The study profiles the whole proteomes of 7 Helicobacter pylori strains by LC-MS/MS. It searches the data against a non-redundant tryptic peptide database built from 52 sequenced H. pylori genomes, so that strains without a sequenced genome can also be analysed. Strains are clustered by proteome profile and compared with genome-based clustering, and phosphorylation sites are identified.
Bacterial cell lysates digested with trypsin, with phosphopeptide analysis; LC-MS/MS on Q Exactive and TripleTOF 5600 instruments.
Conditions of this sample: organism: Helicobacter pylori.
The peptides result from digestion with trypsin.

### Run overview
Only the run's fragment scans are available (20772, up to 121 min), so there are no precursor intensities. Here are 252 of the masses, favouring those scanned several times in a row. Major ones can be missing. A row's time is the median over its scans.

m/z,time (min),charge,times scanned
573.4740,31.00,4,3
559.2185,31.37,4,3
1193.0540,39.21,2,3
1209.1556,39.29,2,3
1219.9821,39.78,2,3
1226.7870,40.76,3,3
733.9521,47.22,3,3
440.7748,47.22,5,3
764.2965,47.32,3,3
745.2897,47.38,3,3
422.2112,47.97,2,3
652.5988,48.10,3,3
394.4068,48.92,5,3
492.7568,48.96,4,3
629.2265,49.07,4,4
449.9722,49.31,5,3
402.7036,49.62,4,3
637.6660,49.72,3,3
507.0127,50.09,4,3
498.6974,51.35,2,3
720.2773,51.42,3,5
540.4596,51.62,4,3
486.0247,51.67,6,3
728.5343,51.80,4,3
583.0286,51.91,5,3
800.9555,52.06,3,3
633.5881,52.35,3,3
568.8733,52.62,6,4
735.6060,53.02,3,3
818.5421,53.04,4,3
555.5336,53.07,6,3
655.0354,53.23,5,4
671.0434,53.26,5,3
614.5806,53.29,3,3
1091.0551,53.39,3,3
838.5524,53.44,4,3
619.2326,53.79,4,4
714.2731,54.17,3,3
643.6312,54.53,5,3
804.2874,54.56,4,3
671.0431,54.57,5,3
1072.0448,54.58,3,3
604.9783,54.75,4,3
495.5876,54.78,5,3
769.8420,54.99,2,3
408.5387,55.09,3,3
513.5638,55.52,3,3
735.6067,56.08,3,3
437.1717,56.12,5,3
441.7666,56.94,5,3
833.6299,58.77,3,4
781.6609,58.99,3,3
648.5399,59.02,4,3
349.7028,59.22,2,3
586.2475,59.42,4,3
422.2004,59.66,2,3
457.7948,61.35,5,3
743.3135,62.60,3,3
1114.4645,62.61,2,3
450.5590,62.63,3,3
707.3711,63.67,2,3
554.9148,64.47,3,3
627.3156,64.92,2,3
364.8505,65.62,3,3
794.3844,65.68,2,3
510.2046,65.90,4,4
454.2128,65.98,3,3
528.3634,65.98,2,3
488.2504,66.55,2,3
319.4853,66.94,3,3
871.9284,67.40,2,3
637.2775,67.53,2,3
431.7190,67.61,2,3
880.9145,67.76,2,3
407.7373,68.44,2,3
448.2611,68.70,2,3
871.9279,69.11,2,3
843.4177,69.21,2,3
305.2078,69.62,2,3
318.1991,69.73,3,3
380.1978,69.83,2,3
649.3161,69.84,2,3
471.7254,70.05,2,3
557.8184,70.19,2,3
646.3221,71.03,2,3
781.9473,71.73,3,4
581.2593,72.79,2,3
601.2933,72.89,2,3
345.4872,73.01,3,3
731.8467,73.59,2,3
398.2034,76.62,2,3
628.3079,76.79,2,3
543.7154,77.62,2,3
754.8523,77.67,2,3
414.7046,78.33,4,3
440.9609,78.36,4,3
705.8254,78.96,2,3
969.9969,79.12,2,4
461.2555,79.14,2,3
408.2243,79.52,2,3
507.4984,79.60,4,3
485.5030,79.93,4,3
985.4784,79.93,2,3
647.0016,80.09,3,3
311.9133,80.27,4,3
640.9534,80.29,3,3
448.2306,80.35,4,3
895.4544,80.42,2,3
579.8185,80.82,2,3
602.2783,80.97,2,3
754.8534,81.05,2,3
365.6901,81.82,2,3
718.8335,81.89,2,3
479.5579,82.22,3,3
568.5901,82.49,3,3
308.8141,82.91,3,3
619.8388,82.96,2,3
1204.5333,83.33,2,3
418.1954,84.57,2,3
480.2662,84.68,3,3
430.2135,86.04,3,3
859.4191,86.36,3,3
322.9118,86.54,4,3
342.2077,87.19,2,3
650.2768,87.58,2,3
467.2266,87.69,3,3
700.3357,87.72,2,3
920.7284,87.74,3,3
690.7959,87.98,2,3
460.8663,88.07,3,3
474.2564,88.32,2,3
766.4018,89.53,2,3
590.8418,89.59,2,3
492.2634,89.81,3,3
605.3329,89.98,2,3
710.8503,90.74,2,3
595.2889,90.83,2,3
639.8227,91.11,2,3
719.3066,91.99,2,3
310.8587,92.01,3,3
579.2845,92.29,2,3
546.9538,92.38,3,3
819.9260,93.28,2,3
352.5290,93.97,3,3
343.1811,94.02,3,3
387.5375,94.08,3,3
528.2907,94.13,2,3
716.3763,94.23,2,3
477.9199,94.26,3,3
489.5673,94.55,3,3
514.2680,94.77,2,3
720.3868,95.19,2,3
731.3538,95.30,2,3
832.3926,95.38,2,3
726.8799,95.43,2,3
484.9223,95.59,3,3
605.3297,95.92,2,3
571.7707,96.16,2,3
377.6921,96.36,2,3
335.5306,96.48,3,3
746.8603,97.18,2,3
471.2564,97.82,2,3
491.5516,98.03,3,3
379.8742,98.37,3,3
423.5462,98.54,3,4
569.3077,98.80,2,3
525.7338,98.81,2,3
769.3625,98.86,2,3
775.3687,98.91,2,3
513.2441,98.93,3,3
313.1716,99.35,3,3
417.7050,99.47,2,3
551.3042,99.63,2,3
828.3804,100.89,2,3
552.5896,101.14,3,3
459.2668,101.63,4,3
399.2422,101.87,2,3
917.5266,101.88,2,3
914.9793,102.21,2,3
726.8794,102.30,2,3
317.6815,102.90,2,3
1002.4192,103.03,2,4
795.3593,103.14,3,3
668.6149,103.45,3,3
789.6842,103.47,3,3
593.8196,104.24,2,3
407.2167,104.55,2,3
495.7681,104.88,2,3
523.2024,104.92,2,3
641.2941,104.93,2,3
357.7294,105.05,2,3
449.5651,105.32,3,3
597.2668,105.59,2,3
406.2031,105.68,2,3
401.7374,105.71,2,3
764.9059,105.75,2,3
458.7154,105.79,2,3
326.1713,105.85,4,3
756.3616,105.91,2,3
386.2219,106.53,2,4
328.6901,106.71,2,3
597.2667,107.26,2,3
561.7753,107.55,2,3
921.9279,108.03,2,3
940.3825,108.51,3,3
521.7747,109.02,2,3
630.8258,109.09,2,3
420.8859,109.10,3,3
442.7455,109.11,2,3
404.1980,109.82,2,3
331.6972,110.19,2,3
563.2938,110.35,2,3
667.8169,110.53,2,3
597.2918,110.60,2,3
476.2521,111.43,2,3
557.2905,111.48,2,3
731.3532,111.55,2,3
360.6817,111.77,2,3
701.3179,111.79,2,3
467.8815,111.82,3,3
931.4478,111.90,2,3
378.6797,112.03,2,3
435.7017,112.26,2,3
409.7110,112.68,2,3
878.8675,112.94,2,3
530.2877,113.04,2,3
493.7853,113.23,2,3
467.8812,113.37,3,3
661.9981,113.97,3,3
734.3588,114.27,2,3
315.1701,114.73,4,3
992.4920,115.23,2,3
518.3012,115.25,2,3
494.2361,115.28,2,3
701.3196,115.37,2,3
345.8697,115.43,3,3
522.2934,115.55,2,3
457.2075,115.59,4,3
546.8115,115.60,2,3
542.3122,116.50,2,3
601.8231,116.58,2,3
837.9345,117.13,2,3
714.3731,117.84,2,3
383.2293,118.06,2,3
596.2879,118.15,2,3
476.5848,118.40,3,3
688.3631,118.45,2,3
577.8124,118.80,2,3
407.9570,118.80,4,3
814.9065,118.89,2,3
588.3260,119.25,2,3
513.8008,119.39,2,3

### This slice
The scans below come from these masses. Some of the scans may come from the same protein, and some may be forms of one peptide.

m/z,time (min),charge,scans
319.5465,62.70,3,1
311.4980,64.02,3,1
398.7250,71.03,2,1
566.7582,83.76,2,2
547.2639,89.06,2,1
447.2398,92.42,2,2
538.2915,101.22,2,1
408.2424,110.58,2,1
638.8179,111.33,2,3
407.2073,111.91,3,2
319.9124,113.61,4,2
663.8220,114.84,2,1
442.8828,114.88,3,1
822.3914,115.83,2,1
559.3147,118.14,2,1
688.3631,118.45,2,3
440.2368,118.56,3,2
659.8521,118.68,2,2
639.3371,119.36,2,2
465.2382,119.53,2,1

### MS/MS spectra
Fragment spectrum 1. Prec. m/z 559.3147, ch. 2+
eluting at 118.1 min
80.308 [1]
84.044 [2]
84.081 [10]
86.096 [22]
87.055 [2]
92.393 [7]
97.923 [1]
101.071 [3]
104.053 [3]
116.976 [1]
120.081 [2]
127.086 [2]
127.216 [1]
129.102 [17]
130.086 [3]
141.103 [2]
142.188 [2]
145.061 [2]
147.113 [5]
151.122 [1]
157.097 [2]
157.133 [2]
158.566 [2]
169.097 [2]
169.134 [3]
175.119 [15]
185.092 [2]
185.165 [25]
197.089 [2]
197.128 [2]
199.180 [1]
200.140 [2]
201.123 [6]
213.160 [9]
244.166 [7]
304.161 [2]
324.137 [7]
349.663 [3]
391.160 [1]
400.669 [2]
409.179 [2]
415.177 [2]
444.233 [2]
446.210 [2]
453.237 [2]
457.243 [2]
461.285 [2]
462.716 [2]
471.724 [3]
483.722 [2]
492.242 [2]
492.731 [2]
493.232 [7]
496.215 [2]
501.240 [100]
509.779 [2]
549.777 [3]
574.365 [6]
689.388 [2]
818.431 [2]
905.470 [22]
Interpretation: VLSEDIK(cam)TR [moderate, 75%]
Fragment assignments: {"185.165": "a2", "905.470": "y7", "86.096": "Imm-L/I", "175.119": "y1", "213.160": "b2", "574.365": "y4", "818.431": "y6", "453.237": "y7^2+", "689.388": "y5", "84.044": "Imm-E-18", "461.285": "y3", "509.779": "y8^2+", "444.233": "y7-18^2+"}

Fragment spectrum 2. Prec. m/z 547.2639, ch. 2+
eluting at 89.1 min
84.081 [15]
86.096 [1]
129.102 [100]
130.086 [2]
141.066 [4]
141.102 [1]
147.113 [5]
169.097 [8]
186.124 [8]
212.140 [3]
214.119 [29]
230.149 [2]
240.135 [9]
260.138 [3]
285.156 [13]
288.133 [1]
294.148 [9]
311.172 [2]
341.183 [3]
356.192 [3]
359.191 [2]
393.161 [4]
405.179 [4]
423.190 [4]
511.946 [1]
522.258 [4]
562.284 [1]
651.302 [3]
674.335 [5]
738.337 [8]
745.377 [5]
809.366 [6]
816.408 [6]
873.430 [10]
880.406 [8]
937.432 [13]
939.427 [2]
Interpretation: (cam)-VGAASEVEM(ox)K [high, 85%]
Fragment assignments: {"129.102": "a1", "214.119": "b2", "84.081": "Imm-K-17", "937.432": "y9", "285.156": "b3", "873.430": "y9-64", "294.148": "y2", "880.406": "y8", "186.124": "a2", "738.337": "y6", "809.366": "y7", "816.408": "y8-64", "745.377": "y7-64", "147.113": "y1", "674.335": "y6-64", "423.190": "y3", "522.258": "y4", "405.179": "y3-18", "651.302": "y5", "356.192": "b4", "230.149": "y2-64", "359.191": "y3-64", "130.086": "y1-17"}

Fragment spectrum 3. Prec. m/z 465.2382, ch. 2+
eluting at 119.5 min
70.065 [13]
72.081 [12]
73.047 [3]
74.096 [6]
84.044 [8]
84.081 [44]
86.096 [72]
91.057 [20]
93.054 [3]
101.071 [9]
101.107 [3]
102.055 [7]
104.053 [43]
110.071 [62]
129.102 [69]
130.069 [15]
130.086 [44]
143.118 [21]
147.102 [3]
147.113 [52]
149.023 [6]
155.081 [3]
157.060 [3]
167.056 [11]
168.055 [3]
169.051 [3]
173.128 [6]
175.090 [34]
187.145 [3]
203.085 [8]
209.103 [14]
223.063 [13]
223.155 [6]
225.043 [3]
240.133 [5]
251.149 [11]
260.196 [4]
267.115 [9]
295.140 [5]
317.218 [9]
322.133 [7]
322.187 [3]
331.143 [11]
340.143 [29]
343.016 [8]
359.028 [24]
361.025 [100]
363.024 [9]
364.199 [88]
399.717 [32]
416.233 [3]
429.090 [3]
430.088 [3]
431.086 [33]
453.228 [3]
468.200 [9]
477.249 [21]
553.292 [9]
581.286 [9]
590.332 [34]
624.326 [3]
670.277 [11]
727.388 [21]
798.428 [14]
Interpretation: MAHLC(cam)GIK [very high, 99%]
Fragment assignments: {"364.199": "y6^2+", "86.096": "Imm-L/I", "129.102": "y1-18", "110.071": "Imm-H", "147.113": "y1", "130.086": "y1-17", "84.081": "Imm-K-17", "104.053": "Imm-M", "175.090": "a2", "590.332": "y5", "399.717": "y7^2+", "340.143": "b3", "477.249": "y4", "727.388": "y6", "209.103": "internal-AH", "798.428": "y7", "331.143": "internal-LC(cam)G", "670.277": "b6", "251.149": "internal-HL", "317.218": "y3", "468.200": "internal-HLC(cam)G", "203.085": "b2", "322.133": "b3-18", "223.155": "internal-HL-28", "260.196": "y2", "453.228": "b4", "322.187": "internal-AHL", "101.107": "Imm-K"}

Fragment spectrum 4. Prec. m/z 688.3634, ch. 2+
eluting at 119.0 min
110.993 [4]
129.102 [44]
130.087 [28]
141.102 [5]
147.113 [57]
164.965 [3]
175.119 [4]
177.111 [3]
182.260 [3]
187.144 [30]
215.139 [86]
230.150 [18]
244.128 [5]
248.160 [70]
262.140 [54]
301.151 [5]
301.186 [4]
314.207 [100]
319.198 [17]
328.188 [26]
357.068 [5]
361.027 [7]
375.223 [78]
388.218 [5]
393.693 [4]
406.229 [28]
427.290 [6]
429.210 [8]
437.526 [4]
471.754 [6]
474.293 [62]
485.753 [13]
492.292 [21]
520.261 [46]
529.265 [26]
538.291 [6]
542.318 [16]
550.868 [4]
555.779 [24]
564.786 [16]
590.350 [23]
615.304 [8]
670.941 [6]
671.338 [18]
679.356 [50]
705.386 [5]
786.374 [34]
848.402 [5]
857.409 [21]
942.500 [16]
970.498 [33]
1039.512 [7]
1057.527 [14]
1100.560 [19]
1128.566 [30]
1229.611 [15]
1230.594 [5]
Interpretation: KD(cam)RVDDALSATK [moderate, 65%]; KDRVD(cam)DALSATK [very low, 5%]
Fragment assignments, taking the likeliest candidate: {"248.160": "y2", "147.113": "y1", "679.356": "precursor-18^2+", "520.261": "b9-18^2+", "129.102": "y1-18", "786.374": "b6", "970.498": "b8", "1128.566": "b10", "130.087": "y1-17", "406.229": "y4", "529.265": "b9^2+", "555.779": "b10-18^2+", "590.350": "y6", "857.409": "b7", "230.150": "y2-18", "319.198": "y3", "942.500": "a8", "564.786": "b10^2+", "1229.611": "b11", "1057.527": "b9", "485.753": "b8^2+", "429.210": "b7^2+", "615.304": "b11^2+", "1039.512": "b9-18", "538.291": "y10^2+", "301.151": "b2", "388.218": "y4-18", "1230.594": "y11-17", "393.693": "b6^2+", "301.186": "y3-18"}

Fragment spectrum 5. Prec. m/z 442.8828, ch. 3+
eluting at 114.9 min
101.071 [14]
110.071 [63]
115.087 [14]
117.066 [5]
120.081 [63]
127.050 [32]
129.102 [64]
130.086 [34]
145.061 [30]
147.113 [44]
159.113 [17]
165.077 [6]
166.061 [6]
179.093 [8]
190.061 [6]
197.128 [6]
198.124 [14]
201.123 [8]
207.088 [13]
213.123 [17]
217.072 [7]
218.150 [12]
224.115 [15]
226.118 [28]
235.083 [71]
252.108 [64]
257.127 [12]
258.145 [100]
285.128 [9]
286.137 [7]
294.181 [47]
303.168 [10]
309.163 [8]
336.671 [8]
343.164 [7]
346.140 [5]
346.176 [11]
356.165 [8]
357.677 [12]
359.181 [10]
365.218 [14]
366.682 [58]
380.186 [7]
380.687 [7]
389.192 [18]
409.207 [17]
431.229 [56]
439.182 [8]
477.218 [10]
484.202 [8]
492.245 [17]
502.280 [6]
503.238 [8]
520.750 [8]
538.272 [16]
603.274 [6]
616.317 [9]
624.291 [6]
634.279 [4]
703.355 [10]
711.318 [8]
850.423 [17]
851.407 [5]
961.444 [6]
Interpretation: NHPQFSNHFAK [very high, 99%]
Fragment assignments: {"235.083": "b2-17", "252.108": "b2", "129.102": "y1-18", "110.071": "Imm-H", "120.081": "Imm-F", "147.113": "y1", "130.086": "y1-17", "850.423": "y7", "538.272": "y9^2+", "224.115": "a2", "365.218": "y3", "101.071": "Imm-Q", "218.150": "y2", "703.355": "y6", "477.218": "b4", "359.181": "y9^3+", "616.317": "y5", "356.165": "b6^2+", "201.123": "y2-17", "711.318": "b6", "961.444": "y8-17", "624.291": "b5", "502.280": "y4"}

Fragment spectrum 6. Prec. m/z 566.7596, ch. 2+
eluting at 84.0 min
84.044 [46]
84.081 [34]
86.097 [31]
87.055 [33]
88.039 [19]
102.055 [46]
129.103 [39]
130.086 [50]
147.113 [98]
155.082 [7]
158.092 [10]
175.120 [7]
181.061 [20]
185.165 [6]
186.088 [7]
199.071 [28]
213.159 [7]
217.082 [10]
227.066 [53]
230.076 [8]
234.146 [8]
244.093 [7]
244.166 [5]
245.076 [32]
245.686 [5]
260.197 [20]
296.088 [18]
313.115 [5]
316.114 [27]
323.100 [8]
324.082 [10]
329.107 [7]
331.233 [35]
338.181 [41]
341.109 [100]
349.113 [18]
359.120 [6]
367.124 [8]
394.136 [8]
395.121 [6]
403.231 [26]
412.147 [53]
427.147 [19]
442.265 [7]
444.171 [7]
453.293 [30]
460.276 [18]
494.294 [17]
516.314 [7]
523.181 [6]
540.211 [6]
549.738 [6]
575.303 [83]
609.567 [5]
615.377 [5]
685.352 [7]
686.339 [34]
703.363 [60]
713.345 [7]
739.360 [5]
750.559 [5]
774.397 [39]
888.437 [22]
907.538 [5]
Interpretation: EDNAQDEAIK [very high, 99%]
Fragment assignments: {"341.109": "b3-18", "147.113": "y1", "575.303": "y5", "703.363": "y6", "412.147": "b4-18", "227.066": "b2-18", "130.086": "y1-17", "102.055": "a1", "84.044": "Imm-E-18", "774.397": "y7", "129.103": "y1-18", "331.233": "y3", "686.339": "y6-17", "84.081": "Imm-K-17", "87.055": "Imm-N", "245.076": "b2", "86.097": "Imm-L/I", "316.114": "internal-DEA", "888.437": "y8", "260.197": "y2", "88.039": "Imm-D", "460.276": "y4", "158.092": "internal-NA-28", "217.082": "a2", "230.076": "internal-DN", "685.352": "y6-18", "442.265": "y4-18", "186.088": "internal-NA", "244.093": "internal-QD", "444.171": "internal-AQDE", "359.120": "b3", "540.211": "b5-18"}

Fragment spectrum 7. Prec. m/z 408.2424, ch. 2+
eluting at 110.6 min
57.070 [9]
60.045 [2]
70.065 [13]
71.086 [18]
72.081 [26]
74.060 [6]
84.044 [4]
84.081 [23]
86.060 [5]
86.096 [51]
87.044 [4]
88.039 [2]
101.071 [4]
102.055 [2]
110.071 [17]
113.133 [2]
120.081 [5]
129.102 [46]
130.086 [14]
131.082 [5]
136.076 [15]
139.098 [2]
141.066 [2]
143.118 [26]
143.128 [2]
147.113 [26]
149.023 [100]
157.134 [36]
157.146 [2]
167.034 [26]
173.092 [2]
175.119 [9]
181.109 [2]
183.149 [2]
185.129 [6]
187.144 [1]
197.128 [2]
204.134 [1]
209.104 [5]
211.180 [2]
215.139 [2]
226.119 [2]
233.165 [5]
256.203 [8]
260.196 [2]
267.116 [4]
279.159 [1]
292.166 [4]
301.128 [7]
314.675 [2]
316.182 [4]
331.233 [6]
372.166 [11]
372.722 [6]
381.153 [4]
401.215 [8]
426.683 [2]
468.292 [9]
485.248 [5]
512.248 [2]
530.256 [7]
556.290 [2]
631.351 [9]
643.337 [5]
Interpretation: ALYHALK [high, 90%]
Fragment assignments: {"86.096": "Imm-L/I", "129.102": "y1-18", "157.134": "a2", "147.113": "y1", "84.081": "Imm-K-17", "110.071": "Imm-H", "136.076": "Imm-Y", "130.086": "y1-17", "372.166": "internal-YHA", "631.351": "y5", "468.292": "y4", "185.129": "b2", "331.233": "y3", "372.722": "y6^2+", "485.248": "b4", "316.182": "y5^2+", "260.196": "y2", "556.290": "b5"}

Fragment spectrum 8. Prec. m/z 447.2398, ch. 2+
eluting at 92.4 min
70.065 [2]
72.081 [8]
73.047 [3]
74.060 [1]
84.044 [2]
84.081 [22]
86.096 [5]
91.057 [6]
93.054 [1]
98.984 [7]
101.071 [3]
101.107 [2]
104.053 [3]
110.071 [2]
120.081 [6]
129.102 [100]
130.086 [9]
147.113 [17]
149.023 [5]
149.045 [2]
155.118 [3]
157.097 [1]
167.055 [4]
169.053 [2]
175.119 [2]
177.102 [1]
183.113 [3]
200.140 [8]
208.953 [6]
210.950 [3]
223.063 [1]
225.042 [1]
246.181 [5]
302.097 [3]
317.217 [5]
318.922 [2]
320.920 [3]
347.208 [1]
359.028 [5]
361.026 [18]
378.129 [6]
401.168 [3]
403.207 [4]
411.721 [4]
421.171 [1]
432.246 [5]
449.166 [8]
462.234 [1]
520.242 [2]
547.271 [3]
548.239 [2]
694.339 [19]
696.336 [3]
Interpretation: AKFDDAVK [very high, 99%]
Fragment assignments: {"129.102": "y1-18", "84.081": "Imm-K-17", "694.339": "y6", "147.113": "y1", "130.086": "y1-17", "200.140": "b2", "449.166": "internal-FDDA", "72.081": "Imm-V", "378.129": "internal-FDD", "120.081": "Imm-F", "246.181": "y2", "317.217": "y3", "432.246": "y4", "403.207": "y7-17^2+", "411.721": "y7^2+", "302.097": "internal-DDA", "547.271": "y5", "183.113": "b2-17", "401.168": "internal-DDAV", "101.107": "Imm-K", "462.234": "b4", "347.208": "b3"}

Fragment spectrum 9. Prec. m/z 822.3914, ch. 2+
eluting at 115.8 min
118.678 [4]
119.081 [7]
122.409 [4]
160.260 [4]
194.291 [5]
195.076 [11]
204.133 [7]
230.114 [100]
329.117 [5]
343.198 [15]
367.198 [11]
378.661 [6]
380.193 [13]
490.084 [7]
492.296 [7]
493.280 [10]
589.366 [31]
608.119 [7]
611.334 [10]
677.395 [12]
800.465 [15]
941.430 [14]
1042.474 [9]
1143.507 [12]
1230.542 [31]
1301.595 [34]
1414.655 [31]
Interpretation: TQIASTTSDYDKEK(cam) [very low, 10%]; TQIASTTSDYDK(cam)EK [very low, 10%]; TQIASTTSDYDKE(cam)K [very low, 5%]; TQIASTTSD(cam)YDKEK [very low, 5%]
Fragment assignments, taking the likeliest candidate: {"230.114": "b2", "1301.595": "y11", "1414.655": "y12", "1230.542": "y10", "343.198": "b3", "941.430": "y7", "1143.507": "y9", "1042.474": "y8", "204.133": "y1"}

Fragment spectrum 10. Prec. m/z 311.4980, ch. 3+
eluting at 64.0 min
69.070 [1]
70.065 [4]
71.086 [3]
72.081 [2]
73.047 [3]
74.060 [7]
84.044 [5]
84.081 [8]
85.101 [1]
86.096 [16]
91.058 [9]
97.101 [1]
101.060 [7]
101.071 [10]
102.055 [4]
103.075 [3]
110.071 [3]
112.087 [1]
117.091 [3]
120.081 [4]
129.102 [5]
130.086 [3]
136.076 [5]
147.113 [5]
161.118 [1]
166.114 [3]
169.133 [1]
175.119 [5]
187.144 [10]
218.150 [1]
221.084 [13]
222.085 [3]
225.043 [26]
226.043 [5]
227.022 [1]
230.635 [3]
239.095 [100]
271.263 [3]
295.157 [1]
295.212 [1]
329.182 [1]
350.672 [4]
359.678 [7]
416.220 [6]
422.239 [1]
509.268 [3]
Interpretation: TLEEERR [very high, 99%]
Fragment assignments: {"86.096": "Imm-L/I", "187.144": "a2", "74.060": "a1", "359.678": "y5^2+", "416.220": "y6^2+", "84.044": "Imm-E-18", "175.119": "y1", "350.672": "y5-18^2+", "102.055": "Imm-E", "166.114": "y2^2+", "230.635": "y3^2+", "112.087": "Imm-R-17", "295.157": "y4^2+"}

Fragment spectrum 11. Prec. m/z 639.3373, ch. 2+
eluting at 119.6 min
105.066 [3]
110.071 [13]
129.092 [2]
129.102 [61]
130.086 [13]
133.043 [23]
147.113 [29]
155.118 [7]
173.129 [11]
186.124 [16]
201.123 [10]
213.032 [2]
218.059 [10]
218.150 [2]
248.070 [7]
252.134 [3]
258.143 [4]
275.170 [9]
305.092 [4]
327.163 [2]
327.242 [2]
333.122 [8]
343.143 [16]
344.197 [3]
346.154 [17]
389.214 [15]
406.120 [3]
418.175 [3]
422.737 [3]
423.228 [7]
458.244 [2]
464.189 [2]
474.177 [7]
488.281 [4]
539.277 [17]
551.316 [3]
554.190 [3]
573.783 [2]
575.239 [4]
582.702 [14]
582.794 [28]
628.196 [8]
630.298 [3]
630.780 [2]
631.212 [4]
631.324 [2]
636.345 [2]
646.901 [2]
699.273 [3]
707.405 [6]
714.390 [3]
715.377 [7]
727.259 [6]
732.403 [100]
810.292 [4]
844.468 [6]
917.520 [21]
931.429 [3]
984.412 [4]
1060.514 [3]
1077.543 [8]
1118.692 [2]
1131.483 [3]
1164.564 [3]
Interpretation: LSC(cam)GKPFVNGAK [very high, 99%]
Fragment assignments: {"732.403": "y7", "129.102": "y1-18", "147.113": "y1", "582.794": "y11^2+", "133.043": "Imm-C(cam)", "917.520": "y9", "539.277": "y10^2+", "346.154": "internal-C(cam)GK", "186.124": "internal-GK", "343.143": "b3-18", "389.214": "y4", "130.086": "y1-17", "173.129": "a2", "218.059": "internal-C(cam)G", "201.123": "b2", "275.170": "y3", "1077.543": "y10", "715.377": "y7-17", "248.070": "internal-SC(cam)", "488.281": "y5", "258.143": "y3-17", "305.092": "internal-SC(cam)G", "344.197": "internal-PFV", "418.175": "b4", "1060.514": "b10", "218.150": "y2", "573.783": "y11-18^2+"}

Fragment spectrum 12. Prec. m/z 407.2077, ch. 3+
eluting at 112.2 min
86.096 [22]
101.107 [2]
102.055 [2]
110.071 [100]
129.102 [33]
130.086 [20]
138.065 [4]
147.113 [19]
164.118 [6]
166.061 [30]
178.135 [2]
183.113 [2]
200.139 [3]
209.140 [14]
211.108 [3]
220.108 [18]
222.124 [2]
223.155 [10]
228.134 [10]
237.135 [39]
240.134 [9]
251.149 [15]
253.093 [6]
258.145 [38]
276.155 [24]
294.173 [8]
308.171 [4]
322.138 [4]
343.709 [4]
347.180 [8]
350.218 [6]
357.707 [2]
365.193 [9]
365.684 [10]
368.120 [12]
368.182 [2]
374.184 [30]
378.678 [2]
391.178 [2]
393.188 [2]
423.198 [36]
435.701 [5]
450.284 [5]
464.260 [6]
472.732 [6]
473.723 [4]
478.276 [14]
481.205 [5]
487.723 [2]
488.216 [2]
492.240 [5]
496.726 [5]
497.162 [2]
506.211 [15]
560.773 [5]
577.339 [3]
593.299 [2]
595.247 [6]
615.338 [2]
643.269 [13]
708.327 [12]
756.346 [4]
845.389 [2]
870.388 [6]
Interpretation: VHLNLHDDEK [very high, 99%]
Fragment assignments: {"110.071": "Imm-H", "237.135": "b2", "258.145": "y2-18", "129.102": "y1-18", "374.184": "y9^3+", "276.155": "y2", "86.096": "Imm-L/I", "130.086": "y1-17", "147.113": "y1", "251.149": "internal-HL", "506.211": "y4", "209.140": "a2", "478.276": "internal-HLNL", "643.269": "y5", "368.120": "internal-HDD", "223.155": "internal-HL-28", "228.134": "internal-LN", "365.193": "internal-HLN", "464.260": "b4", "350.218": "b3", "472.732": "b8^2+", "870.388": "y7", "253.093": "internal-HD", "560.773": "y9^2+", "435.701": "y7^2+", "481.205": "internal-LHDD", "492.240": "y8^2+", "756.346": "y6", "322.138": "y5^2+", "200.139": "internal-LN-28", "577.339": "b5", "102.055": "Imm-E", "497.162": "internal-HDDE", "101.107": "Imm-K", "391.178": "y3", "378.678": "y6^2+", "357.707": "b6^2+"}

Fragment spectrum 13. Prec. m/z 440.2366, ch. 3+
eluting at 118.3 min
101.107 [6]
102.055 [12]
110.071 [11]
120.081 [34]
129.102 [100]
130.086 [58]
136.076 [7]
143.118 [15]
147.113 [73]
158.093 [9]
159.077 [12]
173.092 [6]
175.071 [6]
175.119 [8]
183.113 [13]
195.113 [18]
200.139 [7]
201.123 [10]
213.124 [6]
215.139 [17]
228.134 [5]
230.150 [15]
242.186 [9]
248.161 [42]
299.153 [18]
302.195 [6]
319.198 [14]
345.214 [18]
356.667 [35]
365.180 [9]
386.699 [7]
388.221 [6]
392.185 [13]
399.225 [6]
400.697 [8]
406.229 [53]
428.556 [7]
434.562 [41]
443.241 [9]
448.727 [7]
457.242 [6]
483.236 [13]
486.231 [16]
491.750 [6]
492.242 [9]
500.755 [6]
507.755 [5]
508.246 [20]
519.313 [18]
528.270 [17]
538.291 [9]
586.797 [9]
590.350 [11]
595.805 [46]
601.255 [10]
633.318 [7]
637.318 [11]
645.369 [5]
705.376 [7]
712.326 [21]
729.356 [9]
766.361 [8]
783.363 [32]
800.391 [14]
Interpretation: KDRVDDALSATK [very high, 99%]
Fragment assignments: {"129.102": "y1-18", "147.113": "y1", "130.086": "y1-17", "406.229": "y4", "595.805": "y11^2+", "248.161": "y2", "434.562": "precursor-17^3+", "356.667": "b6-17^2+", "783.363": "b7-17", "712.326": "b6-17", "299.153": "b5-17^2+", "519.313": "y5", "486.231": "internal-DRVD", "230.150": "y2-18", "319.198": "y3", "800.391": "b7", "392.185": "b7-17^2+", "183.113": "internal-LS-18", "159.077": "internal-SA", "590.350": "y6", "201.123": "internal-LS", "492.242": "b9-17^2+", "365.180": "b6^2+", "586.797": "b11^2+", "729.356": "b6", "538.291": "y10^2+", "400.697": "b7^2+", "448.727": "b8-17^2+", "705.376": "y7", "457.242": "b8^2+", "388.221": "y4-18", "500.755": "b9^2+", "101.107": "a1", "173.092": "internal-AT", "491.750": "b9-18^2+"}

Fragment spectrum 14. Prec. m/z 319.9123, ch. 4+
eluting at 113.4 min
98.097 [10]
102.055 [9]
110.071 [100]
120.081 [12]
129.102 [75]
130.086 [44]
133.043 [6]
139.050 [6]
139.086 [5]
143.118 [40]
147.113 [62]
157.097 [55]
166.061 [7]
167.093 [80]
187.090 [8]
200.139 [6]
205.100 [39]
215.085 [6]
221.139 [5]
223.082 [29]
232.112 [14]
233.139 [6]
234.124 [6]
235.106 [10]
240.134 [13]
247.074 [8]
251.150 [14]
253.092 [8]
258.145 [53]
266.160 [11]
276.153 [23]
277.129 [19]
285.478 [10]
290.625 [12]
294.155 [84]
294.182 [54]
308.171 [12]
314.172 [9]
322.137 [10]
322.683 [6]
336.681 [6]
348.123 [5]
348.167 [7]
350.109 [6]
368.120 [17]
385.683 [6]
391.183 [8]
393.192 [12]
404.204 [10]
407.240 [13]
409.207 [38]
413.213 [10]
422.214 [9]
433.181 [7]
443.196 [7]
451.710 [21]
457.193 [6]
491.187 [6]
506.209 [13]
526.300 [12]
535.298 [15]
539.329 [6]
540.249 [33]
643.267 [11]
Interpretation: (cam)-VHLNLHDDEK [low, 40%]; VH(cam)LNLHDDEK [very low, 30%]
Fragment assignments, taking the likeliest candidate: {"110.071": "Imm-H", "294.155": "b2", "129.102": "a1", "147.113": "y1", "157.097": "b1", "258.145": "y2-18", "130.086": "y1-17", "276.153": "y2", "368.120": "internal-HDD", "251.150": "internal-HL", "407.240": "b3", "506.209": "y4", "266.160": "a2", "643.267": "y5", "322.137": "y5^2+", "102.055": "Imm-E", "391.183": "y3", "253.092": "internal-HD", "187.090": "y3-18^2+"}

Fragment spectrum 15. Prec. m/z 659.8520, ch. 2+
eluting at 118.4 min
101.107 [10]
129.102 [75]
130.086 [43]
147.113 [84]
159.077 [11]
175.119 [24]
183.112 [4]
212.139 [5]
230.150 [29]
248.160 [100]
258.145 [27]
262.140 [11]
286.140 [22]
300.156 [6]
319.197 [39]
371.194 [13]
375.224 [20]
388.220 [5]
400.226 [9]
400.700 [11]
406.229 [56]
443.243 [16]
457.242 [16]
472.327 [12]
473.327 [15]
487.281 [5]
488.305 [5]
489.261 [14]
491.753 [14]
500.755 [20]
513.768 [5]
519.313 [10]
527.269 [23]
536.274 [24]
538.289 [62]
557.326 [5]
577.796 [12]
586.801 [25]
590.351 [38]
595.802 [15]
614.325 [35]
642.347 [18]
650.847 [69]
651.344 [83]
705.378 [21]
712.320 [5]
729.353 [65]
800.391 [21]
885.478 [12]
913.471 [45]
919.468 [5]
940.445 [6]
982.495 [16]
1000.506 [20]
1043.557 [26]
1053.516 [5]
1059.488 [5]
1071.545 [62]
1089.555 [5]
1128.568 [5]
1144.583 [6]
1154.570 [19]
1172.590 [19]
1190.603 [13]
Same neutral mass as scan 13, in a different charge state and at about the same time. Shared peaks include scan 13's y2, y3, y4, y5, y6, y7, y10^2+ and y11^2+.
Interpretation: KDRVDDALSATK [very high, 99%]
Fragment assignments: {"248.160": "y2", "147.113": "y1", "651.344": "precursor-17^2+", "129.102": "y1-18", "650.847": "precursor-18^2+", "729.353": "b6", "538.289": "y10^2+", "1071.545": "b10", "406.229": "y4", "913.471": "b8", "130.086": "y1-17", "319.197": "y3", "590.351": "y6", "614.325": "b5", "230.150": "y2-18", "586.801": "b11^2+", "536.274": "b10^2+", "527.269": "b10-18^2+", "800.391": "b7", "705.378": "y7", "500.755": "b9^2+", "1000.506": "b9", "1172.590": "b11", "1154.570": "b11-18", "457.242": "b8^2+", "982.495": "b9-18", "595.802": "y11^2+", "491.753": "b9-18^2+", "1190.603": "y11", "885.478": "a8", "577.796": "b11-18^2+", "159.077": "internal-SA", "400.700": "b7^2+", "519.313": "y5", "101.107": "a1", "400.226": "b3", "300.156": "internal-DAL", "919.468": "y9", "712.320": "b6-17", "388.220": "y4-18"}

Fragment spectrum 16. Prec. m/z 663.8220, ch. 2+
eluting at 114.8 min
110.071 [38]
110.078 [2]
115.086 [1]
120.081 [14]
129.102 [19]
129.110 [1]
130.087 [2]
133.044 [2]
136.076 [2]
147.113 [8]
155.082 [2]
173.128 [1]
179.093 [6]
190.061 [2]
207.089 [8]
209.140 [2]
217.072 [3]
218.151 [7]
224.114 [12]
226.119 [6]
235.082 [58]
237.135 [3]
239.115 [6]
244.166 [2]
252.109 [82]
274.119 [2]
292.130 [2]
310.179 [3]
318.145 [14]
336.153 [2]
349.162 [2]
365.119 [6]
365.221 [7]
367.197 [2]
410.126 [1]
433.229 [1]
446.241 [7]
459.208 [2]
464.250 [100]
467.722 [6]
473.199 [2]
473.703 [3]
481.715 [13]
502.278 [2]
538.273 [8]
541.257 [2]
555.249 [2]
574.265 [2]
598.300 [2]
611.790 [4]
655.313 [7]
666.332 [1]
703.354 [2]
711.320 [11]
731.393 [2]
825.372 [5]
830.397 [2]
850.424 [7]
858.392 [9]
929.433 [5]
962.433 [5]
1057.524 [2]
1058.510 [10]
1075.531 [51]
The same neutral mass as scan 5, at another charge and at about the same time. Shared peaks include scan 5's b6, y1, y2, y3, y4, y6, y7 and y9^2+.
Interpretation: NHPQFSNHFAK [very high, 99%]
Fragment assignments: {"252.109": "b2", "235.082": "b2-17", "1075.531": "y9", "110.071": "Imm-H", "129.102": "y1-18", "120.081": "Imm-F", "481.715": "b8^2+", "224.114": "a2", "711.320": "b6", "1058.510": "y9-17", "147.113": "y1", "538.273": "y9^2+", "218.151": "y2", "850.424": "y7", "655.313": "precursor-17^2+", "365.221": "y3", "226.119": "internal-PQ", "825.372": "b7", "962.433": "b8", "1057.524": "y9-18", "459.208": "b4-18", "703.354": "y6", "130.087": "y1-17", "574.265": "internal-PQFSN", "349.162": "b3", "473.199": "b8-17^2+", "555.249": "b9^2+", "502.278": "y4"}

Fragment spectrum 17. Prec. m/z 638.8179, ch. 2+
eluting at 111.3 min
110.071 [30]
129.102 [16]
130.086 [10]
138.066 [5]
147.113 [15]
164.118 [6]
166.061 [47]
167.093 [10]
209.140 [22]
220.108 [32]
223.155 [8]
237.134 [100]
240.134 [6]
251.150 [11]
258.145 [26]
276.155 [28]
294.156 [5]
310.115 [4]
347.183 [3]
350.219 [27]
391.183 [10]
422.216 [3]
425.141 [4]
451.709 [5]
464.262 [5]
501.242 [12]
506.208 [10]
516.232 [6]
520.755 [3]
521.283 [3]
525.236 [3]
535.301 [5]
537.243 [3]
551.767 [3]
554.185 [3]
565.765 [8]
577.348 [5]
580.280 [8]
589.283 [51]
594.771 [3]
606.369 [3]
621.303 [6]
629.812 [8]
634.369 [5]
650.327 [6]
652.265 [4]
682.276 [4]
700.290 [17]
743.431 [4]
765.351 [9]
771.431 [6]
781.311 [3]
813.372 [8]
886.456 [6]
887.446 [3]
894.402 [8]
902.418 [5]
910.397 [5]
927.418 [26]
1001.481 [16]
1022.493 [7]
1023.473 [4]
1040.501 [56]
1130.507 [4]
Compared with scan 12, this peptide measures about 57.02 Da heavier. Shared peaks include scan 12's b2, b3, b4, b5, y1, y2, y3 and y4. Moved by the same mass, divided by the ion's charge: that scan's b8^2+ to 501.242, y5 to 700.290, y6 to 813.372, y7 to 927.418, y8^2+ to 520.755.
Interpretation: VHLNLH(cam)DDEK [high, 90%]
Fragment assignments: {"237.134": "b2", "1040.501": "y8", "589.283": "y9^2+", "110.071": "Imm-H", "276.155": "y2", "350.219": "b3", "258.145": "y2-18", "927.418": "y7", "209.140": "a2", "700.290": "y5", "129.102": "y1-18", "1001.481": "b8", "147.113": "y1", "501.242": "b8^2+", "251.150": "internal-HL", "506.208": "y4", "391.183": "y3", "130.086": "y1-17", "580.280": "y9-18^2+", "629.812": "precursor-18^2+", "565.765": "b9^2+", "223.155": "internal-HL-28", "813.372": "y6", "1022.493": "y8-18", "886.456": "b7", "771.431": "b6", "464.262": "b4", "535.301": "internal-LNLH(cam)", "910.397": "y7-17", "577.348": "b5", "310.115": "internal-H(cam)D", "1023.473": "y8-17", "682.276": "y5-18", "425.141": "internal-H(cam)DD", "743.431": "a6", "554.185": "internal-H(cam)DDE", "537.243": "internal-NLH(cam)D", "520.755": "y8^2+", "422.216": "internal-NLH(cam)"}

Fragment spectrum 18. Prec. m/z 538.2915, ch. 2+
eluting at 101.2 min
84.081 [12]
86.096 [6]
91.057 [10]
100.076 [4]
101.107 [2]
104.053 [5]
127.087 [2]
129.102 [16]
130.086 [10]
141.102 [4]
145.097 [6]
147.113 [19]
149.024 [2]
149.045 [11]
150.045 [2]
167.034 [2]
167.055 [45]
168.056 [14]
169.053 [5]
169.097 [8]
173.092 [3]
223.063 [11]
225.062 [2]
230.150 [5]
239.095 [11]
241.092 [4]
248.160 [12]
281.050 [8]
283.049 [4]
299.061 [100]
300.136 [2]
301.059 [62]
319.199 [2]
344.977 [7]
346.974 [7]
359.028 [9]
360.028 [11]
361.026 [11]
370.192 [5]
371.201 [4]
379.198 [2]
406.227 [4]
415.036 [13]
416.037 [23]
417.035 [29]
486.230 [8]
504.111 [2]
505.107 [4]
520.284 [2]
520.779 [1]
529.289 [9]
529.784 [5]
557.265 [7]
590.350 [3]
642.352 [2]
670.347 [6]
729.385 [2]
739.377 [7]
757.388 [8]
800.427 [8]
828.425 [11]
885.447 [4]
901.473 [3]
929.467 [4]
Against scan 13, the neutral mass is about 243.12 Da lighter. The peaks in common include that scan's y1, y2, y3, y4 and y6. Moved by the same mass, divided by the ion's charge: that scan's b6 to 486.230 (b4 here), b7 to 557.265 (b5 here), b9^2+ to 379.198 (b7^2+ here).
Interpretation: RVDDALSATK [very high, 99%]
Fragment assignments: {"147.113": "y1", "129.102": "y1-18", "84.081": "Imm-K-17", "248.160": "y2", "828.425": "b8", "130.086": "y1-17", "529.289": "precursor-18^2+", "757.388": "b7", "800.427": "a8", "486.230": "b4", "739.377": "b7-18", "557.265": "b5", "670.347": "b6", "86.096": "Imm-L/I", "230.150": "y2-18", "529.784": "precursor-17^2+", "370.192": "b7-18^2+", "371.201": "b3", "406.227": "y4", "929.467": "b9", "901.473": "y9-18", "590.350": "y6", "729.385": "a7", "379.198": "b7^2+", "642.352": "a6", "101.107": "Imm-K", "319.199": "y3"}

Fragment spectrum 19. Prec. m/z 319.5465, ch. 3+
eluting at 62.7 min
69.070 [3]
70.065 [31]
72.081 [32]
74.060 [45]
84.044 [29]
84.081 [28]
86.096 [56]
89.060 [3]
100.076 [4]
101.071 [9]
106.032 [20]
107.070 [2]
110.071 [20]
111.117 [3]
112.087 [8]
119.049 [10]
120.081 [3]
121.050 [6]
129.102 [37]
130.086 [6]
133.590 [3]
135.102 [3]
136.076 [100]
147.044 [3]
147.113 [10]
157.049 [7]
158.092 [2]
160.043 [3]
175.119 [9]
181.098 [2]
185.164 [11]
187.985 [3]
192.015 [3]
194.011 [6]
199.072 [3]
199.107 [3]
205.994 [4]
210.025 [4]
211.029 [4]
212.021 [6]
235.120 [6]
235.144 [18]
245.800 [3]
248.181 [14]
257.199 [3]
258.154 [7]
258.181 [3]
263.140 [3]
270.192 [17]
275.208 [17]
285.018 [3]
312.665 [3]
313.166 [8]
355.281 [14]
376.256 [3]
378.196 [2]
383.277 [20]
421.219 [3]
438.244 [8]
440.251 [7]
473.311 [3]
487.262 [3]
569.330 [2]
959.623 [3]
Interpretation: RLITPTKK [very high, 99%]
Fragment assignments: {"86.096": "Imm-L/I", "74.060": "y1^2+", "129.102": "y1-18", "70.065": "Imm-P", "84.081": "Imm-K-17", "383.277": "b3", "275.208": "y2", "270.192": "b2", "355.281": "a3", "147.113": "y1", "112.087": "Imm-R-17", "130.086": "y1-17", "258.181": "y2-17", "257.199": "y2-18", "376.256": "y3", "473.311": "y4"}

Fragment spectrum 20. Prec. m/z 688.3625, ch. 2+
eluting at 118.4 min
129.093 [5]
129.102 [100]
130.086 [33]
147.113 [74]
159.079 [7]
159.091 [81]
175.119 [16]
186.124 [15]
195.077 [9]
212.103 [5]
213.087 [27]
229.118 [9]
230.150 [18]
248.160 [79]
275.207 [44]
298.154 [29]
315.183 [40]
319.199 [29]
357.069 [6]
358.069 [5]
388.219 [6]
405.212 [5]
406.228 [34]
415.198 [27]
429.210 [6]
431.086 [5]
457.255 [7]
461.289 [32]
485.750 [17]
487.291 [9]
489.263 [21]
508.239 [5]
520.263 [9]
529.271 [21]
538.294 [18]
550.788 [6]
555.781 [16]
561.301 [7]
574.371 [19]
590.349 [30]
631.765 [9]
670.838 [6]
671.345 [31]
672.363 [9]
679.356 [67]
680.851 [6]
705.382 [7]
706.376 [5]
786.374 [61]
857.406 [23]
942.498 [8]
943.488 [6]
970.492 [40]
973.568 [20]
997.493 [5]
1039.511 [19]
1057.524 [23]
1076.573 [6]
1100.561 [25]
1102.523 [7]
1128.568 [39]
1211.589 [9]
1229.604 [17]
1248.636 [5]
Interpretation: K(cam)DRVDDALSATK [low, 50%]; (cam)-KDRVDDALSATK [very low, 25%]; KD(cam)RVDDALSATK [very low, 10%]
Fragment assignments, taking the likeliest candidate: {"129.102": "y1-18", "248.160": "y2", "147.113": "y1", "679.356": "precursor-18^2+", "786.374": "b6", "970.492": "b8", "1128.568": "b10", "406.228": "y4", "130.086": "y1-17", "671.345": "b5", "590.349": "y6", "319.199": "y3", "1100.561": "a10", "857.406": "b7", "1057.524": "b9", "529.271": "b9^2+", "1039.511": "b9-18", "230.150": "y2-18", "538.294": "y10^2+", "1229.604": "b11", "485.750": "b8^2+", "555.781": "b10-18^2+", "1211.589": "b11-18", "520.263": "b9-18^2+", "942.498": "a8", "457.255": "b3", "705.382": "y7", "388.219": "y4-18", "429.210": "b7^2+"}

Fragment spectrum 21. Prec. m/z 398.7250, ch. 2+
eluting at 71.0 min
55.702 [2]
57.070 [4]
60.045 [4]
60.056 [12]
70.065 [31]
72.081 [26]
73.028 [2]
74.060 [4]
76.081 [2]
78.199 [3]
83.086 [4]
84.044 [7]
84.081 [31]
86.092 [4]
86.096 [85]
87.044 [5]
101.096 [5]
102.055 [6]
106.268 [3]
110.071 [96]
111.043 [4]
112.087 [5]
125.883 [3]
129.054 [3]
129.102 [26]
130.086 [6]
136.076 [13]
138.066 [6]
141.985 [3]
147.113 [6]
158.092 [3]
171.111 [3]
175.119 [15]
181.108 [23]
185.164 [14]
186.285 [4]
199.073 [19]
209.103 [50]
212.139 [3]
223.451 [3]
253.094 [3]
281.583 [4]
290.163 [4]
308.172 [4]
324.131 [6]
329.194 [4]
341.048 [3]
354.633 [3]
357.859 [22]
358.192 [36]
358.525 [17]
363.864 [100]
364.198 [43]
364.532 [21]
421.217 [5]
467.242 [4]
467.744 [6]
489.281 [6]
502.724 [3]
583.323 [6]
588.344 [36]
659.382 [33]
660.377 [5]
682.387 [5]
Interpretation: HAVSLNR [high, 85%]
Fragment assignments: {"110.071": "Imm-H", "86.096": "Imm-L/I", "209.103": "b2", "588.344": "y5", "659.382": "y6", "72.081": "Imm-V", "181.108": "a2", "175.119": "y1", "489.281": "y4", "112.087": "Imm-R-17", "290.163": "b3-18", "308.172": "b3", "60.045": "Imm-S", "171.111": "internal-AV", "158.092": "y1-17"}

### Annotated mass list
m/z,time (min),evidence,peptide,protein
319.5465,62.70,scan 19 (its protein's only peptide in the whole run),RLITPTKK,Protein hydE (A0A7K1P1W0) (rests on one peptide)
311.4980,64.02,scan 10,TLEEERR,secD
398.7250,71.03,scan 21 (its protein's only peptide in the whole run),HAVSLNR,Motility associated factor glycosyltransferase family protein (A0A7K1NYW4) (rests on one peptide)
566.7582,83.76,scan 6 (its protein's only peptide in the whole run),EDNAQDEAIK,Lipoprotein (A0AAC8N3Q8) (rests on one peptide)
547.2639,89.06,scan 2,(cam)-VGAASEVEM(ox)K,groEL
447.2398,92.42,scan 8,AKFDDAVK,a variant or close relative of DUF2130 domain-containing protein (A0AAE7TRG5)
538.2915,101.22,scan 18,RVDDALSATK,groEL
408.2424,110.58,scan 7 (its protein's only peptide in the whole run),ALYHALK,cmoB (rests on one peptide)
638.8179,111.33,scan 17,VHLNLH(cam)DDEK,groEL
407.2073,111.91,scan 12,VHLNLHDDEK,groEL
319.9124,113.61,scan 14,(cam)-VHLNLHDDEK (only a guess),"groEL, if the peptide is right"
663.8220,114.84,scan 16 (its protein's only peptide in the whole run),NHPQFSNHFAK,cynT (rests on one peptide)
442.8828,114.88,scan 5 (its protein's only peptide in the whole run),NHPQFSNHFAK,cynT (rests on one peptide)
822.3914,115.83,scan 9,TQIASTTSDYDKEK(cam) (only a guess),"groEL, if the peptide is right"
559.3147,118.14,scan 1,VLSEDIK(cam)TR (uncertain),"vdlD, if the peptide is right"
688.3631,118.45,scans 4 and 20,KD(cam)RVDDALSATK (uncertain),"groEL, if the peptide is right"
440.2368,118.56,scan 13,KDRVDDALSATK,groEL
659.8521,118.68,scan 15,KDRVDDALSATK,groEL
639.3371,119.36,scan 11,LSC(cam)GKPFVNGAK,rplU
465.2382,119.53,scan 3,MAHLC(cam)GIK,mqnC

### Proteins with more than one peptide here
- Scans 2, 12, 13, 15, 17, 18 and 20: 4 peptides of Chaperonin GroEL (groEL, P42383). These scans cover residues 380-389, 392-403 and 425-434 of its 546 residues. Scans 4, 9 and 14 may belong here too.